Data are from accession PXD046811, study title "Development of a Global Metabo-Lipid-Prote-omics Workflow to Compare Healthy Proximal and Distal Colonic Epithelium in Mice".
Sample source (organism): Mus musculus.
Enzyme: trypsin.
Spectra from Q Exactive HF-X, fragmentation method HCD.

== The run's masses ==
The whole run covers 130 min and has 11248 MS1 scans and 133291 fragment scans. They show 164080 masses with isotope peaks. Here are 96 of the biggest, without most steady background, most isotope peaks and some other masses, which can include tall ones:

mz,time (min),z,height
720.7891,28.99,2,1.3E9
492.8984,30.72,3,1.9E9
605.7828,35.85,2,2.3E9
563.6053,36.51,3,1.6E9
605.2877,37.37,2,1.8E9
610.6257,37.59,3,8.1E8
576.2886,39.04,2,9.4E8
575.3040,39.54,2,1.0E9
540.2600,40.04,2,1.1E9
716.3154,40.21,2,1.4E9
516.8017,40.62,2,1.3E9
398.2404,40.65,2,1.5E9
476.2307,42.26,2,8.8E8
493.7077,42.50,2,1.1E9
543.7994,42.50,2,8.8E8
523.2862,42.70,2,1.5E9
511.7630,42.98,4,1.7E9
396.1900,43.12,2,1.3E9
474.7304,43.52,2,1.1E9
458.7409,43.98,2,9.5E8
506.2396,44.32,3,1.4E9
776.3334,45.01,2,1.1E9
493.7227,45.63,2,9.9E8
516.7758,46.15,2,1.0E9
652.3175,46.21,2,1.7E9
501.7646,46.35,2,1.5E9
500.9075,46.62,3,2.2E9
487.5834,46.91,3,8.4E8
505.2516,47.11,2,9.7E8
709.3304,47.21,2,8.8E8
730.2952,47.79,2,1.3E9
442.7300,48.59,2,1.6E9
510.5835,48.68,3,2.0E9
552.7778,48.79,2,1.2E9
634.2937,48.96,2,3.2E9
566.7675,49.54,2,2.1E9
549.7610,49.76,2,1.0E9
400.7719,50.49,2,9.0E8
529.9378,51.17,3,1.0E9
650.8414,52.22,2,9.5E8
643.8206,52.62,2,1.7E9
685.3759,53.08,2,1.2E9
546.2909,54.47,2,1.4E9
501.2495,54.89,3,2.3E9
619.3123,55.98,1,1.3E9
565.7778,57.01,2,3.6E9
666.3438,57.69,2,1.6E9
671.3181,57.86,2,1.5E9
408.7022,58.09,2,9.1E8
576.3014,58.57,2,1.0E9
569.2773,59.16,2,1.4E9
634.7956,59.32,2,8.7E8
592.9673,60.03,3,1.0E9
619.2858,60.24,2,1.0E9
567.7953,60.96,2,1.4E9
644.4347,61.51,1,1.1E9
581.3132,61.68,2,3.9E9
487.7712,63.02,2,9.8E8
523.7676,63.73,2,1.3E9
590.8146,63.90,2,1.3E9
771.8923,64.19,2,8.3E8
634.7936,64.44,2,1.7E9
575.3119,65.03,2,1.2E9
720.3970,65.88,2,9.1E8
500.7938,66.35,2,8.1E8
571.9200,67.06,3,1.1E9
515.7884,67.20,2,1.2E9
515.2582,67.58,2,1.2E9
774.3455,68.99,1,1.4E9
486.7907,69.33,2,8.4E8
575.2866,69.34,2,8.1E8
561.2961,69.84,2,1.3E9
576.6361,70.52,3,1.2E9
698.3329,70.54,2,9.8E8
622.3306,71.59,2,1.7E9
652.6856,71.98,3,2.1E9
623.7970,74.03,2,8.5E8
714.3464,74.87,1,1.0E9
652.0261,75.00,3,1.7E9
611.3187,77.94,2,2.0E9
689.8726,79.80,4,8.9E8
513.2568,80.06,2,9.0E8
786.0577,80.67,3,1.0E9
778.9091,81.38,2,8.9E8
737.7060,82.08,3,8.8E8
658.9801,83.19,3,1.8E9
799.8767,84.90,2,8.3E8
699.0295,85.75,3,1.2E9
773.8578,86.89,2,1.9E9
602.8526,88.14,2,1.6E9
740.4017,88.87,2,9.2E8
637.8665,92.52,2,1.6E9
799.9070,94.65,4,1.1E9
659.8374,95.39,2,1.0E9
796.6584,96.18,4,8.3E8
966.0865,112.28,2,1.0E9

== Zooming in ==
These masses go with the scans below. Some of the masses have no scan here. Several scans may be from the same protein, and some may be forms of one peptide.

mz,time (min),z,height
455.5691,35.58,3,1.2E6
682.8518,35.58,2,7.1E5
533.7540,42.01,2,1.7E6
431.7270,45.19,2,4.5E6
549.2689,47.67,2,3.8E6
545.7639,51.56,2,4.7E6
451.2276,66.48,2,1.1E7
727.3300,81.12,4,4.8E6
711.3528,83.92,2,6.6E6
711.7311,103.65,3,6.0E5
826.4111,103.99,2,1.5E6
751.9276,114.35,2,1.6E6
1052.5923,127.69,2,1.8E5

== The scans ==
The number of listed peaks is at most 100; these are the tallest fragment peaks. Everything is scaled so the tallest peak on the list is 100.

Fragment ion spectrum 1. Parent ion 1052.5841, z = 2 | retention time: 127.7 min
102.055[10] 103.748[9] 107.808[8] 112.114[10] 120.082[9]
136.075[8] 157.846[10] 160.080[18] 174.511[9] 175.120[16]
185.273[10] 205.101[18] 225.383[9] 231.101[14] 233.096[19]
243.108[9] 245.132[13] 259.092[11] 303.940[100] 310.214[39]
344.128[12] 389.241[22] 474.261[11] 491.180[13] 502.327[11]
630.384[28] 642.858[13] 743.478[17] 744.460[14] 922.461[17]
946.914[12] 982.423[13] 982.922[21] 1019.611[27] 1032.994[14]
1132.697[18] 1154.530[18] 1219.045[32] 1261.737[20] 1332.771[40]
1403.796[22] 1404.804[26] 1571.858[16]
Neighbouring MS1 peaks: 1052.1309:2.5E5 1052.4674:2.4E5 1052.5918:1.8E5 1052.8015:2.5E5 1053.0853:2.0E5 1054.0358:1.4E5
Matches:
  LTLMNQAAELYLIQIIEK	highly likely
Source protein: Chloride channel accessory 3B (Clca3b, E9PUL3)
Peak labels:
ion	m/z
immonium E	102.055
immonium Y	136.075
b3-H2O	310.214
y3	389.241
y4	502.327
y5	630.384
y6	743.478
y8	1019.611
y9	1132.697
y10	1261.737
y11	1332.771
y12	1403.796
y12 isotope	1404.804

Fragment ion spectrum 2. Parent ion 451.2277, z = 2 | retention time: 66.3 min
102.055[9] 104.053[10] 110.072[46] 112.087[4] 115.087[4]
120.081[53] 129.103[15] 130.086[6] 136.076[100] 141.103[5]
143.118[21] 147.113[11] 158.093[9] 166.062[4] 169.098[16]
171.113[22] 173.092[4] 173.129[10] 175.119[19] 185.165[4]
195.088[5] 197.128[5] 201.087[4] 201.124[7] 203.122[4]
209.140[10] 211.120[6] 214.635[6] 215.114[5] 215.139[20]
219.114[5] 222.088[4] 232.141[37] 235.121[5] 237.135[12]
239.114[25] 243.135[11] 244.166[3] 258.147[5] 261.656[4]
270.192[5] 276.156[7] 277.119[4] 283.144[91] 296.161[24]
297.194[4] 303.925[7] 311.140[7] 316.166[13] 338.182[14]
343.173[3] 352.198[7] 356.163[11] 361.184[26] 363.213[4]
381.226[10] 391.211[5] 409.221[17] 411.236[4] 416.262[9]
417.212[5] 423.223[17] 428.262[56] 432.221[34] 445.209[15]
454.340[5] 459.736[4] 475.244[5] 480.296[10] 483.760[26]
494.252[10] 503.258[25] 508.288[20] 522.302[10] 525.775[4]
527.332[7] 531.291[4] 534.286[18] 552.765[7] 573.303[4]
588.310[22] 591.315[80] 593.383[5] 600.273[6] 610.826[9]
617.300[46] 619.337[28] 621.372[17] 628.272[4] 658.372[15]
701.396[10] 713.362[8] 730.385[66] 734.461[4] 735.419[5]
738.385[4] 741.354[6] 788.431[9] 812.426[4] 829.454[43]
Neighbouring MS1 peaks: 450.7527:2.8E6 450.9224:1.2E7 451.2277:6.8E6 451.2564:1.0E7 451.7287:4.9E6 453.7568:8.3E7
Matches:
  YFPAFEK	almost certain
Source protein: Glutathione S-transferase A3 (Gsta3, P30115)
Peak labels:
ion	m/z
immonium E	102.055
immonium F	120.081
y1-H2O	129.103
y1-NH3	130.086
immonium Y	136.076
y1	147.113
y2-H2O	258.147
y2	276.156
a2	283.144
y5++	296.161
b2	311.140
internal-FPA	316.166
y6-NH3++	361.184
y3	423.223
internal-PAFE	445.209
y5-H2O	573.303
y5	591.315
y6	738.385
Looks chimeric with: LGITHVLNAAEGR [z=3] - b2 171.113, y1 175.119, y2 232.141, y4 432.221, y5 503.258, b5 522.302, y6 617.300, b6 621.372, y7 730.385, b7 734.461, y8 829.454

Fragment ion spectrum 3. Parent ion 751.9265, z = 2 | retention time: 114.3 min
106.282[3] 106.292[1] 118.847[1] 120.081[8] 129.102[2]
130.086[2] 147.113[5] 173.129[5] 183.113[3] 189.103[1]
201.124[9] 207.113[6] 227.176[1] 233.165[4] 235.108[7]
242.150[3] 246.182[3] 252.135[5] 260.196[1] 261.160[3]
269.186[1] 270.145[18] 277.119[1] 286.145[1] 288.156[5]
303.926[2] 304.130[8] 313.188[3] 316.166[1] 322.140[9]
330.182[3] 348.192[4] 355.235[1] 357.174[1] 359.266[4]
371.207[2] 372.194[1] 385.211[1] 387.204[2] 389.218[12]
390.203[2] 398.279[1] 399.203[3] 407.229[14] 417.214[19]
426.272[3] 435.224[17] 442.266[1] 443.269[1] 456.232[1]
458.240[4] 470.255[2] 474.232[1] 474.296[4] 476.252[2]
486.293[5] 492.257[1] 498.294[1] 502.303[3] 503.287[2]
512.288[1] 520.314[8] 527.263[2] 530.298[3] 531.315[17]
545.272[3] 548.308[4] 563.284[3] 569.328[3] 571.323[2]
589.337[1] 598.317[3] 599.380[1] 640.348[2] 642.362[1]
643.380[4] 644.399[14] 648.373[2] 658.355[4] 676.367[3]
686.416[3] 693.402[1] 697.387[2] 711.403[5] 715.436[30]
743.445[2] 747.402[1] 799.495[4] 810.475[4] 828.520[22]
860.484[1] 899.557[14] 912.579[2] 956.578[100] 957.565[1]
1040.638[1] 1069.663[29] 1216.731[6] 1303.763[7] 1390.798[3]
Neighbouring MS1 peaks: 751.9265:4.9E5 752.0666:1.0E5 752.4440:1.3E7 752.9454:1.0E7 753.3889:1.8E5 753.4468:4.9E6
Matches:
  VSFEQILSLPELK	highly likely
Source protein: Calcium and integrin-binding protein 1 (Cib1, Q9Z0F4)
Peak labels:
ion	m/z
immonium F	120.081
y1-H2O	129.102
y1-NH3	130.086
y1	147.113
y2	260.196
b3-H2O	316.166
y4	486.293
y5	599.380
y6	686.416
y7	799.495
y8	912.579
y9	1040.638
Looks chimeric with: LSSFIGAIAIGDLVK [z=2] - b2 201.124, y2 246.182, b3 288.156, y3 359.266, b4 435.224, y4 474.296, y5 531.315, b5 548.308, y6 644.399, b7 676.367, y7 715.436, y8 828.520, b9 860.484, y9 899.557, y10 956.578, y11 1069.663, y12 1216.731, y13 1303.763, y14 1390.798

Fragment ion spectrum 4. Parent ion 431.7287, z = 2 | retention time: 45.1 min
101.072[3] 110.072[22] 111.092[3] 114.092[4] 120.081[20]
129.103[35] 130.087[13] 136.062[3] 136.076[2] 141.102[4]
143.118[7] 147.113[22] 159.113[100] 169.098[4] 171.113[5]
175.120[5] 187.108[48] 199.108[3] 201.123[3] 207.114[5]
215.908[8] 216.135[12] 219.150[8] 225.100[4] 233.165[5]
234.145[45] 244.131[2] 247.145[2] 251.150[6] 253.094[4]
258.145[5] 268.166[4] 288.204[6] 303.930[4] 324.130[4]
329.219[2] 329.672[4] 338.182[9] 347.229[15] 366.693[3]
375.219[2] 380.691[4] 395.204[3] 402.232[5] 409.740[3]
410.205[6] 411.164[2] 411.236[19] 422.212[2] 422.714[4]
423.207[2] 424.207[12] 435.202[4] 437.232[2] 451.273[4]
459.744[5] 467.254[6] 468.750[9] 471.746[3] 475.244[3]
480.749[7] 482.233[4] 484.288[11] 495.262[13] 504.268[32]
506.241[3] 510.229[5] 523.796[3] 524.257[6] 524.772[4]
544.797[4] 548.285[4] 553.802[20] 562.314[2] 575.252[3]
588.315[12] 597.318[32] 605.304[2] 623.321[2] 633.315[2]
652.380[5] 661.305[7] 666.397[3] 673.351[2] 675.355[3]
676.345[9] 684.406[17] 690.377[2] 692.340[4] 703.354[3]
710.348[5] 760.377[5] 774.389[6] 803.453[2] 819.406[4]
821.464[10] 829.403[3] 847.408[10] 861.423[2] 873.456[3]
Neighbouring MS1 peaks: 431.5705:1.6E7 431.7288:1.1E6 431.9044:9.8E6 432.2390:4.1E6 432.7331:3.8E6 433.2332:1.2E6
Matches: no reliable match

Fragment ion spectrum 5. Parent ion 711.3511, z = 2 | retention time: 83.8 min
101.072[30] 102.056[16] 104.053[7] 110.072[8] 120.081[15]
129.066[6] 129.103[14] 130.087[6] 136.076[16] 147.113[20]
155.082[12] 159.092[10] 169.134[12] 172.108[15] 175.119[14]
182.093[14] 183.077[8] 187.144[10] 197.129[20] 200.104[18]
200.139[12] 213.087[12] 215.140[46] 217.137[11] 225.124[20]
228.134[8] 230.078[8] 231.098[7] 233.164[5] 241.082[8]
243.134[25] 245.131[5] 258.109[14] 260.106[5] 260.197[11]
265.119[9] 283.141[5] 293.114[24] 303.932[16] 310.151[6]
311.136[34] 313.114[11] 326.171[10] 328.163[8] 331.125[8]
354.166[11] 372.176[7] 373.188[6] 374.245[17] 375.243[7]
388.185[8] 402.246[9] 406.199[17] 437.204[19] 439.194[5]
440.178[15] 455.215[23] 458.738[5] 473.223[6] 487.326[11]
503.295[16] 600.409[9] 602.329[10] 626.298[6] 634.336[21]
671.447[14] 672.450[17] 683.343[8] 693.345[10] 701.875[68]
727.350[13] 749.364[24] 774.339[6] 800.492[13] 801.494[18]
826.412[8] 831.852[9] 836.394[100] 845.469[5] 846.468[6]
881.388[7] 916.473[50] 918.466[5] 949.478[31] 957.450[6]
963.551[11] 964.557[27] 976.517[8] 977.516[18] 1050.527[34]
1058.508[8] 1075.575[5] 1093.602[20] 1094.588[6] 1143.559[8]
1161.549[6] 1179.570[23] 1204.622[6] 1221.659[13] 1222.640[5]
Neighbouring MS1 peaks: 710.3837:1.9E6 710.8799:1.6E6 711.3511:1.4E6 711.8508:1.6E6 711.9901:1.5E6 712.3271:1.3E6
Matches:
  ELETLSDMTGGLR	almost certain
Source protein: Chloride channel accessory 3B (Clca3b, E9PUL3)
Peak labels:
ion	m/z
a1	102.056
immonium M	104.053
y1	175.119
a2	215.140
b2-H2O	225.124
internal-GGL	228.134
b2	243.134
b3-H2O	354.166
b3	372.176
y4	402.246
b4-H2O	455.215
b4	473.223
y5	503.295
y6	634.336
y7	749.364
y8	836.394
y9	949.478
y10	1050.527
y11-H2O	1161.549
y11	1179.570
Looks chimeric with: QAQEYEALLNIK [z=2] - y1 147.113, b2 200.104, y2 260.197, b3 328.163, y4 487.326, y5 600.409, y6 671.447, y7 800.492, y8 963.551

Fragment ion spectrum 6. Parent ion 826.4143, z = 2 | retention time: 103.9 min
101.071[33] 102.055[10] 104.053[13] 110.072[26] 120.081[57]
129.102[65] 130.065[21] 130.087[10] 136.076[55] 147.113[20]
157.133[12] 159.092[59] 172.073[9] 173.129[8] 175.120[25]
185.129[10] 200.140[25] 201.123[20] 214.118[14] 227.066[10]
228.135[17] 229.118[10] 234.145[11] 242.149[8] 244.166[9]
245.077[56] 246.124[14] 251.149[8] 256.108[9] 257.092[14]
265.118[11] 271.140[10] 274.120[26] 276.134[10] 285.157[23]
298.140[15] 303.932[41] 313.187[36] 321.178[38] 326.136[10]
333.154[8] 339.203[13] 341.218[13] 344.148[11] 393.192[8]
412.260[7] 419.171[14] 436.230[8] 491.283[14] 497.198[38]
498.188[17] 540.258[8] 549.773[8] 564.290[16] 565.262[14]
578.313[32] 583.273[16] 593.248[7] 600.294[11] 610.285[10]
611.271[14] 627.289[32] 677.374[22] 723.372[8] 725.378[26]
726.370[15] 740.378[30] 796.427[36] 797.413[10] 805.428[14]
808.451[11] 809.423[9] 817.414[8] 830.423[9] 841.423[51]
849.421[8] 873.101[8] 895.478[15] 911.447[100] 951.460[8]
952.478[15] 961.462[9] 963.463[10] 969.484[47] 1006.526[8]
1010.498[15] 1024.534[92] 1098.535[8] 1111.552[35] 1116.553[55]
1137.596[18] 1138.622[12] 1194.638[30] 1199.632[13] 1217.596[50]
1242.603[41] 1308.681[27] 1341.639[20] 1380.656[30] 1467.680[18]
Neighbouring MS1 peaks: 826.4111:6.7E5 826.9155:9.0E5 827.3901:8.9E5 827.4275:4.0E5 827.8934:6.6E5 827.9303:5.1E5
Matches:
  EDVNGLIDAFSGISSK	almost certain
Source protein: Chloride channel accessory 3B (Clca3b, E9PUL3)
Peak labels:
ion	m/z
a1	102.055
immonium F	120.081
y1-H2O	129.102
y1-NH3	130.087
y1	147.113
b2-H2O	227.066
y2	234.145
b2	245.077
internal-VNG	271.140
internal-NGL	285.157
y3	321.178
b3-H2O	326.136
b3	344.148
y5	491.283
b5-H2O	497.198
b5-NH3	498.188
y6	578.313
b6-H2O	610.285
b6-NH3	611.271
b7-H2O	723.372
y7	725.378
y8	796.427
parent-H2O++	817.414
y9	911.447
y10-H2O	1006.526
y10	1024.534
y12	1194.638
y13	1308.681

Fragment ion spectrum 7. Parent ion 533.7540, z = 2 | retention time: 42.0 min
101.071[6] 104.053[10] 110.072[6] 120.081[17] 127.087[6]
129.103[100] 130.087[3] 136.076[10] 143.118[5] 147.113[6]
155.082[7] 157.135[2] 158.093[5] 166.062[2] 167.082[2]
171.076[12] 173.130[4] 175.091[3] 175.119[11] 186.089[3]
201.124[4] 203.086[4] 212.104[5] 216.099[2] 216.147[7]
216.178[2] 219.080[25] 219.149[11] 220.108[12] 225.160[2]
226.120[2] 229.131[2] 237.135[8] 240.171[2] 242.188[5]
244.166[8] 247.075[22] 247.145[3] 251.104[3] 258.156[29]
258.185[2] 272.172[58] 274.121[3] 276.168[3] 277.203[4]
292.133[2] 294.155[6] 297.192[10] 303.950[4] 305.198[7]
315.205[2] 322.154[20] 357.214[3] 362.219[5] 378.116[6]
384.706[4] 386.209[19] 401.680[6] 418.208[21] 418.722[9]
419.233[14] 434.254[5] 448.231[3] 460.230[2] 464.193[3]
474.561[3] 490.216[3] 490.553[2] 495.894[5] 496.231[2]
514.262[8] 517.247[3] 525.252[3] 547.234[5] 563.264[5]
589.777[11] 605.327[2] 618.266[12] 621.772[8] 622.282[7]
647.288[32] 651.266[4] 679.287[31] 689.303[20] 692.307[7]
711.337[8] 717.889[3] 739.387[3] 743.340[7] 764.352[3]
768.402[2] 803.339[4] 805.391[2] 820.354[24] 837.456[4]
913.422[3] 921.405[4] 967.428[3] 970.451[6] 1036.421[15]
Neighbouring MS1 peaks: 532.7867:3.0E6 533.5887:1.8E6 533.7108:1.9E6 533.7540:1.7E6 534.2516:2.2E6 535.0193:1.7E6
Matches:
  VFQEVC(cam)ER	highly likely
Source protein: Rho family-interacting cell polarization regulator 1 (Ripor1, Q68FE6)
Peak labels:
ion	m/z
immonium Q	101.071
immonium F	120.081
y1-NH3	158.093
y1	175.119
a2	219.149
b2-H2O	229.131
b2	247.145
y6-H2O++	401.680
y3	464.193
y4	563.264
y5	692.307
y6-NH3	803.339
y6	820.354
y7	967.428

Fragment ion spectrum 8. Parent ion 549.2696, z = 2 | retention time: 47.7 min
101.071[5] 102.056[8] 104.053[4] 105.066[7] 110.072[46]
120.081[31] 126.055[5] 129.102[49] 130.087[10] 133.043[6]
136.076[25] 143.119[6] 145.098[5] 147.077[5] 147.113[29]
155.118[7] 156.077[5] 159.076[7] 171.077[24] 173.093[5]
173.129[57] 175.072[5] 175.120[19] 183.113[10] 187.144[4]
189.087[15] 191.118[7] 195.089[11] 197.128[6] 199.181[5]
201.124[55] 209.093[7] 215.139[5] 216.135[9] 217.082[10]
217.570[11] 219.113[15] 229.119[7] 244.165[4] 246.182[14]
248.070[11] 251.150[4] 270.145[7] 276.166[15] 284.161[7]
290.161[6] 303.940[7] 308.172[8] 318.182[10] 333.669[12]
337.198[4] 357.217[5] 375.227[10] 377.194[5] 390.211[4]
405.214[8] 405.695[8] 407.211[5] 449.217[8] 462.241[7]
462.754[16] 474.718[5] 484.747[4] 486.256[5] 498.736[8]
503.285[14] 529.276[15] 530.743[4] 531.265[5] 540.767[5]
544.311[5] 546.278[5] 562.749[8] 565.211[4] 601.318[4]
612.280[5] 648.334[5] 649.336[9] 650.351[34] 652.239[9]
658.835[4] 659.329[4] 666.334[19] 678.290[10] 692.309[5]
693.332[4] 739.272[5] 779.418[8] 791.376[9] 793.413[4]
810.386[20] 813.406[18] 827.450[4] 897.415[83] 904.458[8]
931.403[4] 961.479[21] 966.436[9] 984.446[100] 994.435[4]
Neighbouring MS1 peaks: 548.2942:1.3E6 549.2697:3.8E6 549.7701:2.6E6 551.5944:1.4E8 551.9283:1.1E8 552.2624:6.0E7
Matches:
  ISSC(cam)FQEVK	almost certain
Source protein: Chloride channel accessory 3B (Clca3b, E9PUL3)
Peak labels:
ion	m/z
immonium Q	101.071
immonium E	102.056
immonium F	120.081
y1-H2O	129.102
y1-NH3	130.087
immonium C(cam)	133.043
internal-SS-CO	147.077
y1	147.113
a2	173.129
internal-SS	175.072
b2-H2O	183.113
b2	201.124
internal-EV	229.119
y2	246.182
internal-SC(cam)	248.070
b3-H2O	270.145
y3-H2O	357.217
y3	375.227
y6++	405.695
y7++	449.217
y4-NH3	486.256
y4	503.285
internal-C(cam)FQE	565.211
y5	650.351
y6	810.386
y7	897.415
y8-H2O	966.436
y8	984.446

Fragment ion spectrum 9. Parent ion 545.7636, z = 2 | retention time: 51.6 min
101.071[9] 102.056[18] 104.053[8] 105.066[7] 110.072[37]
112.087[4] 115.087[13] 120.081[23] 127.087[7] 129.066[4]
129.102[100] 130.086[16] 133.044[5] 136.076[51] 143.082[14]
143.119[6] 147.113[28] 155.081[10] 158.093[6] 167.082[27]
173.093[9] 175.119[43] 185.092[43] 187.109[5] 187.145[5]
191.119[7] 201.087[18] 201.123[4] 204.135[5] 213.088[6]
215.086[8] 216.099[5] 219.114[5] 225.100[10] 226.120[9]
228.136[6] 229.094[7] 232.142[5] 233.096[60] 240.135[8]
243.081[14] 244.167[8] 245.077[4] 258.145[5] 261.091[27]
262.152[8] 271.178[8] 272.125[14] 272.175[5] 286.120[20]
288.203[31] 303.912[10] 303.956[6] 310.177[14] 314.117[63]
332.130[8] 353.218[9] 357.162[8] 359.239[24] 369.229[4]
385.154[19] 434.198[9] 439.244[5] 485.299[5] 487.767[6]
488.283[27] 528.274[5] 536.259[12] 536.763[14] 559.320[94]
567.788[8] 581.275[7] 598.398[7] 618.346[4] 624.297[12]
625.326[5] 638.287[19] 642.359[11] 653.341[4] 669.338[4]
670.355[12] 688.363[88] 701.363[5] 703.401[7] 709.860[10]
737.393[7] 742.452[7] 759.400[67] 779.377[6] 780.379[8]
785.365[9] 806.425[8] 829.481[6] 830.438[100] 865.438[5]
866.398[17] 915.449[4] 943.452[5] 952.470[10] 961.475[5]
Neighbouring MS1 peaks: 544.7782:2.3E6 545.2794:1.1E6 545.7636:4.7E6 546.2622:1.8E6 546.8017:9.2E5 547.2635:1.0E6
Matches:
  EMAAEAEALR	almost certain
Source protein: Bis(5'-adenosyl)-triphosphatase (Fhit, O89106)
Peak labels:
ion	m/z
a1	102.056
immonium M	104.053
immonium R-NH3	112.087
internal-AA-CO	115.087
internal-AA	143.082
y1-NH3	158.093
internal-AE-CO	173.093
y1	175.119
internal-AE	201.087
a2	233.096
b2-H2O	243.081
b2	261.091
y2-NH3	271.178
internal-AAE	272.125
y2	288.203
b3-H2O	314.117
b3	332.130
y3	359.239
b4-H2O	385.154
y4	488.283
parent-H2O++	536.763
y5	559.320
y6-H2O	670.355
y6	688.363
y7	759.400
y8	830.438
y9	961.475

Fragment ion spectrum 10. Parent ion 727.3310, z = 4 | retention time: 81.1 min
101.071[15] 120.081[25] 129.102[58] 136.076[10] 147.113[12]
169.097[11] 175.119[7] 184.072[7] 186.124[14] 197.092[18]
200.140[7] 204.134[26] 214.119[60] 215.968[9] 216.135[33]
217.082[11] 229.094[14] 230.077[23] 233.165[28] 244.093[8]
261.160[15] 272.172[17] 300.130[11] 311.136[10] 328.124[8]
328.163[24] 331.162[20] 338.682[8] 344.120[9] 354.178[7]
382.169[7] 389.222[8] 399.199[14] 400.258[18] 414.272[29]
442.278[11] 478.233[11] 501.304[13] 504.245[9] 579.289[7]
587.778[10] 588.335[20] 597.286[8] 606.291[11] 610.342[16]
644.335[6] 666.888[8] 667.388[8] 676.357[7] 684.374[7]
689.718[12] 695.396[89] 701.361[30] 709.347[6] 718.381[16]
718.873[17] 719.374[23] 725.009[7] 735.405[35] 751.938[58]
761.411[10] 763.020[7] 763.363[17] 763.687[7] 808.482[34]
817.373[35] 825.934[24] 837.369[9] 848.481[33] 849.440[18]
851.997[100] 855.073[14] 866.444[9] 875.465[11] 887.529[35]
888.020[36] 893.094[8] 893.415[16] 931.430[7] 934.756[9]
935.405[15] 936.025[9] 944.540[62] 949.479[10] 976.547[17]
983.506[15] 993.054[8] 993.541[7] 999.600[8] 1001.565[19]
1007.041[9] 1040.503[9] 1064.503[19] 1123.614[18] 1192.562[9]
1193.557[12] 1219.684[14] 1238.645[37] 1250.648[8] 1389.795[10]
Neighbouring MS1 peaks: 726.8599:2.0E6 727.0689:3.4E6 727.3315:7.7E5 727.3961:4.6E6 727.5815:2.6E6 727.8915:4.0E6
Matches:
  NDNIYDELQKHDREEEDSPAFWR	highly likely
Source protein: Bis(5'-adenosyl)-triphosphatase (Fhit, O89106)
Peak labels:
ion	m/z
immonium Q	101.071
immonium F	120.081
immonium Y	136.076
y1	175.119
b2	230.077
y5++	338.682
b3	344.120
y5	676.357
y18+++	763.020
y19+++	817.373
y13++	837.369
y20+++	855.073
y22+++	931.430
Looks chimeric with: SKDFQLFSSPLGK [z=2] - y1 147.113, y2 204.134, b2 216.135, b3 331.162, y4 414.272, b4 478.233, y5 501.304, y6 588.335, b5 606.291, b6 719.374, y7 735.405, b7 866.444, y9 976.547, b9 1040.503, y10 1123.614, y11 1238.645, b11 1250.648

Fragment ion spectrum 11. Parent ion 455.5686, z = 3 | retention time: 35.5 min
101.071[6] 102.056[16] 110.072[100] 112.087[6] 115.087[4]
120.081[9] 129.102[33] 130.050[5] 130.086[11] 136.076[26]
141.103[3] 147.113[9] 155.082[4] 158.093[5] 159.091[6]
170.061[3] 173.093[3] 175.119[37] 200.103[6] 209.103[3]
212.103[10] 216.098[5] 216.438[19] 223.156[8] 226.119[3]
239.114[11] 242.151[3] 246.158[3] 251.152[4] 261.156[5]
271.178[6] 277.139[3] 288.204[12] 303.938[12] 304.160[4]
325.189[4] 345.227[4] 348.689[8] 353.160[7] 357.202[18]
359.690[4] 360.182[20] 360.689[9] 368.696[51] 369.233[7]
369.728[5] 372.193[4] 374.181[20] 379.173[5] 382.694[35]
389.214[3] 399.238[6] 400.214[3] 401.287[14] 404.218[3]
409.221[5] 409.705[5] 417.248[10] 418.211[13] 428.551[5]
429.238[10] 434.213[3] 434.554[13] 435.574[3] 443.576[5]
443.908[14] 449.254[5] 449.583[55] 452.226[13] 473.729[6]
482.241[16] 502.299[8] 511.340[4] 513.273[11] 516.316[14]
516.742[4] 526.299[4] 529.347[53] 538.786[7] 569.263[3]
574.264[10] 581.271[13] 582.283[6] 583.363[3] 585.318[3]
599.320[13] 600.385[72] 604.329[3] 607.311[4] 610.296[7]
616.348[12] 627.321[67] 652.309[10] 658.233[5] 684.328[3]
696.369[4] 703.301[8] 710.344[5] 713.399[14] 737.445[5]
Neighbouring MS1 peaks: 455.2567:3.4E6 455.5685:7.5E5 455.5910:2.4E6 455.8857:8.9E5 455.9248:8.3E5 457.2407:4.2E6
Matches:
  THNVEAPNLQNK	almost certain
Source protein: Chloride channel accessory 3B (Clca3b, E9PUL3)
Peak labels:
ion	m/z
immonium Q	101.071
immonium E	102.056
immonium H	110.072
y1-H2O	129.102
y1-NH3	130.086
y1	147.113
b2	239.114
y2	261.156
internal-PNL	325.189
y6-NH3++	348.689
b3	353.160
y6++	357.202
y3-NH3	372.193
y3	389.214
b4-H2O	434.213
b4	452.226
y4	502.299
b5	581.271
y5-NH3	599.320
y5	616.348
b6	652.309
y6-NH3	696.369
y6	713.399
Looks chimeric with: RLENNHAQLLR [z=3] - y1 175.119, y2 288.204, b3 399.238, y3 401.287, y4 529.347, y5 600.385, b5 627.321, y6 737.445

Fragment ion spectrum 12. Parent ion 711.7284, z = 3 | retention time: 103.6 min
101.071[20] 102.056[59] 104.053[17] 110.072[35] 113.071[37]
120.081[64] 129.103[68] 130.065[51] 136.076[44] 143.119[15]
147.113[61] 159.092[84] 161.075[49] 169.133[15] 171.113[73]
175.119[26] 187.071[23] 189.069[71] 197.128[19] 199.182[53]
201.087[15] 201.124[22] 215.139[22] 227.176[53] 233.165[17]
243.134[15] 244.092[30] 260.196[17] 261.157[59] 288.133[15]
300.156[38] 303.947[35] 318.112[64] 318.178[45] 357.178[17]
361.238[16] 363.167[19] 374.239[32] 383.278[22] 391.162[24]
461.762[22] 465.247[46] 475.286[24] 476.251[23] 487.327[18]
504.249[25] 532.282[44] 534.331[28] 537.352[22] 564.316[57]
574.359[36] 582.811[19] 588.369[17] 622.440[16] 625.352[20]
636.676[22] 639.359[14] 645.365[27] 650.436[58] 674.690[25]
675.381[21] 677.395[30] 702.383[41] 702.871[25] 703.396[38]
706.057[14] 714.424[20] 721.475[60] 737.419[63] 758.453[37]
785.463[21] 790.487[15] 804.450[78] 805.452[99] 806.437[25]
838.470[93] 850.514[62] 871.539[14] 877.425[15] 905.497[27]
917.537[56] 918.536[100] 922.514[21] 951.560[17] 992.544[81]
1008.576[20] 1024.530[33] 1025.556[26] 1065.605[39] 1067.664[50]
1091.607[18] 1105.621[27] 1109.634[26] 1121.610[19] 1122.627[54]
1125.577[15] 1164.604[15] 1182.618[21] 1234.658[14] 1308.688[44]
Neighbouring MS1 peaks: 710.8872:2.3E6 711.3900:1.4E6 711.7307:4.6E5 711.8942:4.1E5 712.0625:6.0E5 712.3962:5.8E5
Matches:
  LRIPGIAETGTWTYSLLNK	almost certain
Source protein: Chloride channel accessory 3B (Clca3b, E9PUL3)
Peak labels:
ion	m/z
immonium E	102.056
y1-H2O	129.103
immonium Y	136.076
y1	147.113
immonium W	159.092
y2	261.157
b7++	361.238
y3	374.239
b3	383.278
y4	487.327
b5	537.352
y5	574.359
y10-H2O++	582.811
a6	622.440
b12-H2O++	639.359
b6	650.436
parent-NH3+++	706.057
b7	721.475
y6	737.419
y7	838.470
b8	850.514
b9	951.560
b10	1008.576
y8	1024.530
b11-H2O	1091.607
b11	1109.634
y9	1125.577
y10-H2O	1164.604
y10	1182.618
Looks chimeric with: IGEGFLTDLSQLK [z=2] - b2 171.113, y2 260.196, b3 300.156, b4 357.178, y4 475.286, b5 504.249, y5 588.369, y6 703.396, y7 804.450, y8 917.537

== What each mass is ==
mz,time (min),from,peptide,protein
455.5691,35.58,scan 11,THNVEAPNLQNK,Clca3b
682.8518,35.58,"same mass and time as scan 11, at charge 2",THNVEAPNLQNK,Clca3b
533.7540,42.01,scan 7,VFQEVC(cam)ER,Ripor1
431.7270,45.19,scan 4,unlabelled,-
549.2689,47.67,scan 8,ISSC(cam)FQEVK,Clca3b
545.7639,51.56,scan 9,EMAAEAEALR,Fhit
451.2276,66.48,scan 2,YFPAFEK,Gsta3
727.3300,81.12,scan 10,NDNIYDELQKHDREEEDSPAFWR,Fhit
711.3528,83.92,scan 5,ELETLSDMTGGLR,Clca3b
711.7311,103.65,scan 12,LRIPGIAETGTWTYSLLNK,Clca3b
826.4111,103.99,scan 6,EDVNGLIDAFSGISSK,Clca3b
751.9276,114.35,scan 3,VSFEQILSLPELK,Cib1
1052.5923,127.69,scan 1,LTLMNQAAELYLIQIIEK,Clca3b

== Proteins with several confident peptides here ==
- Scans 1, 5, 6, 8, 11 and 12: 6 peptides of Chloride channel accessory 3B (Clca3b, E9PUL3). These scans cover residues 254-265, 328-345, 424-432, 450-462, 467-482 and 560-578 of its 1044 residues.
- Scans 9 and 10: 2 peptides of Bis(5'-adenosyl)-triphosphatase (Fhit, O89106). These scans cover residues 110-132 and 136-145 of its 150 residues.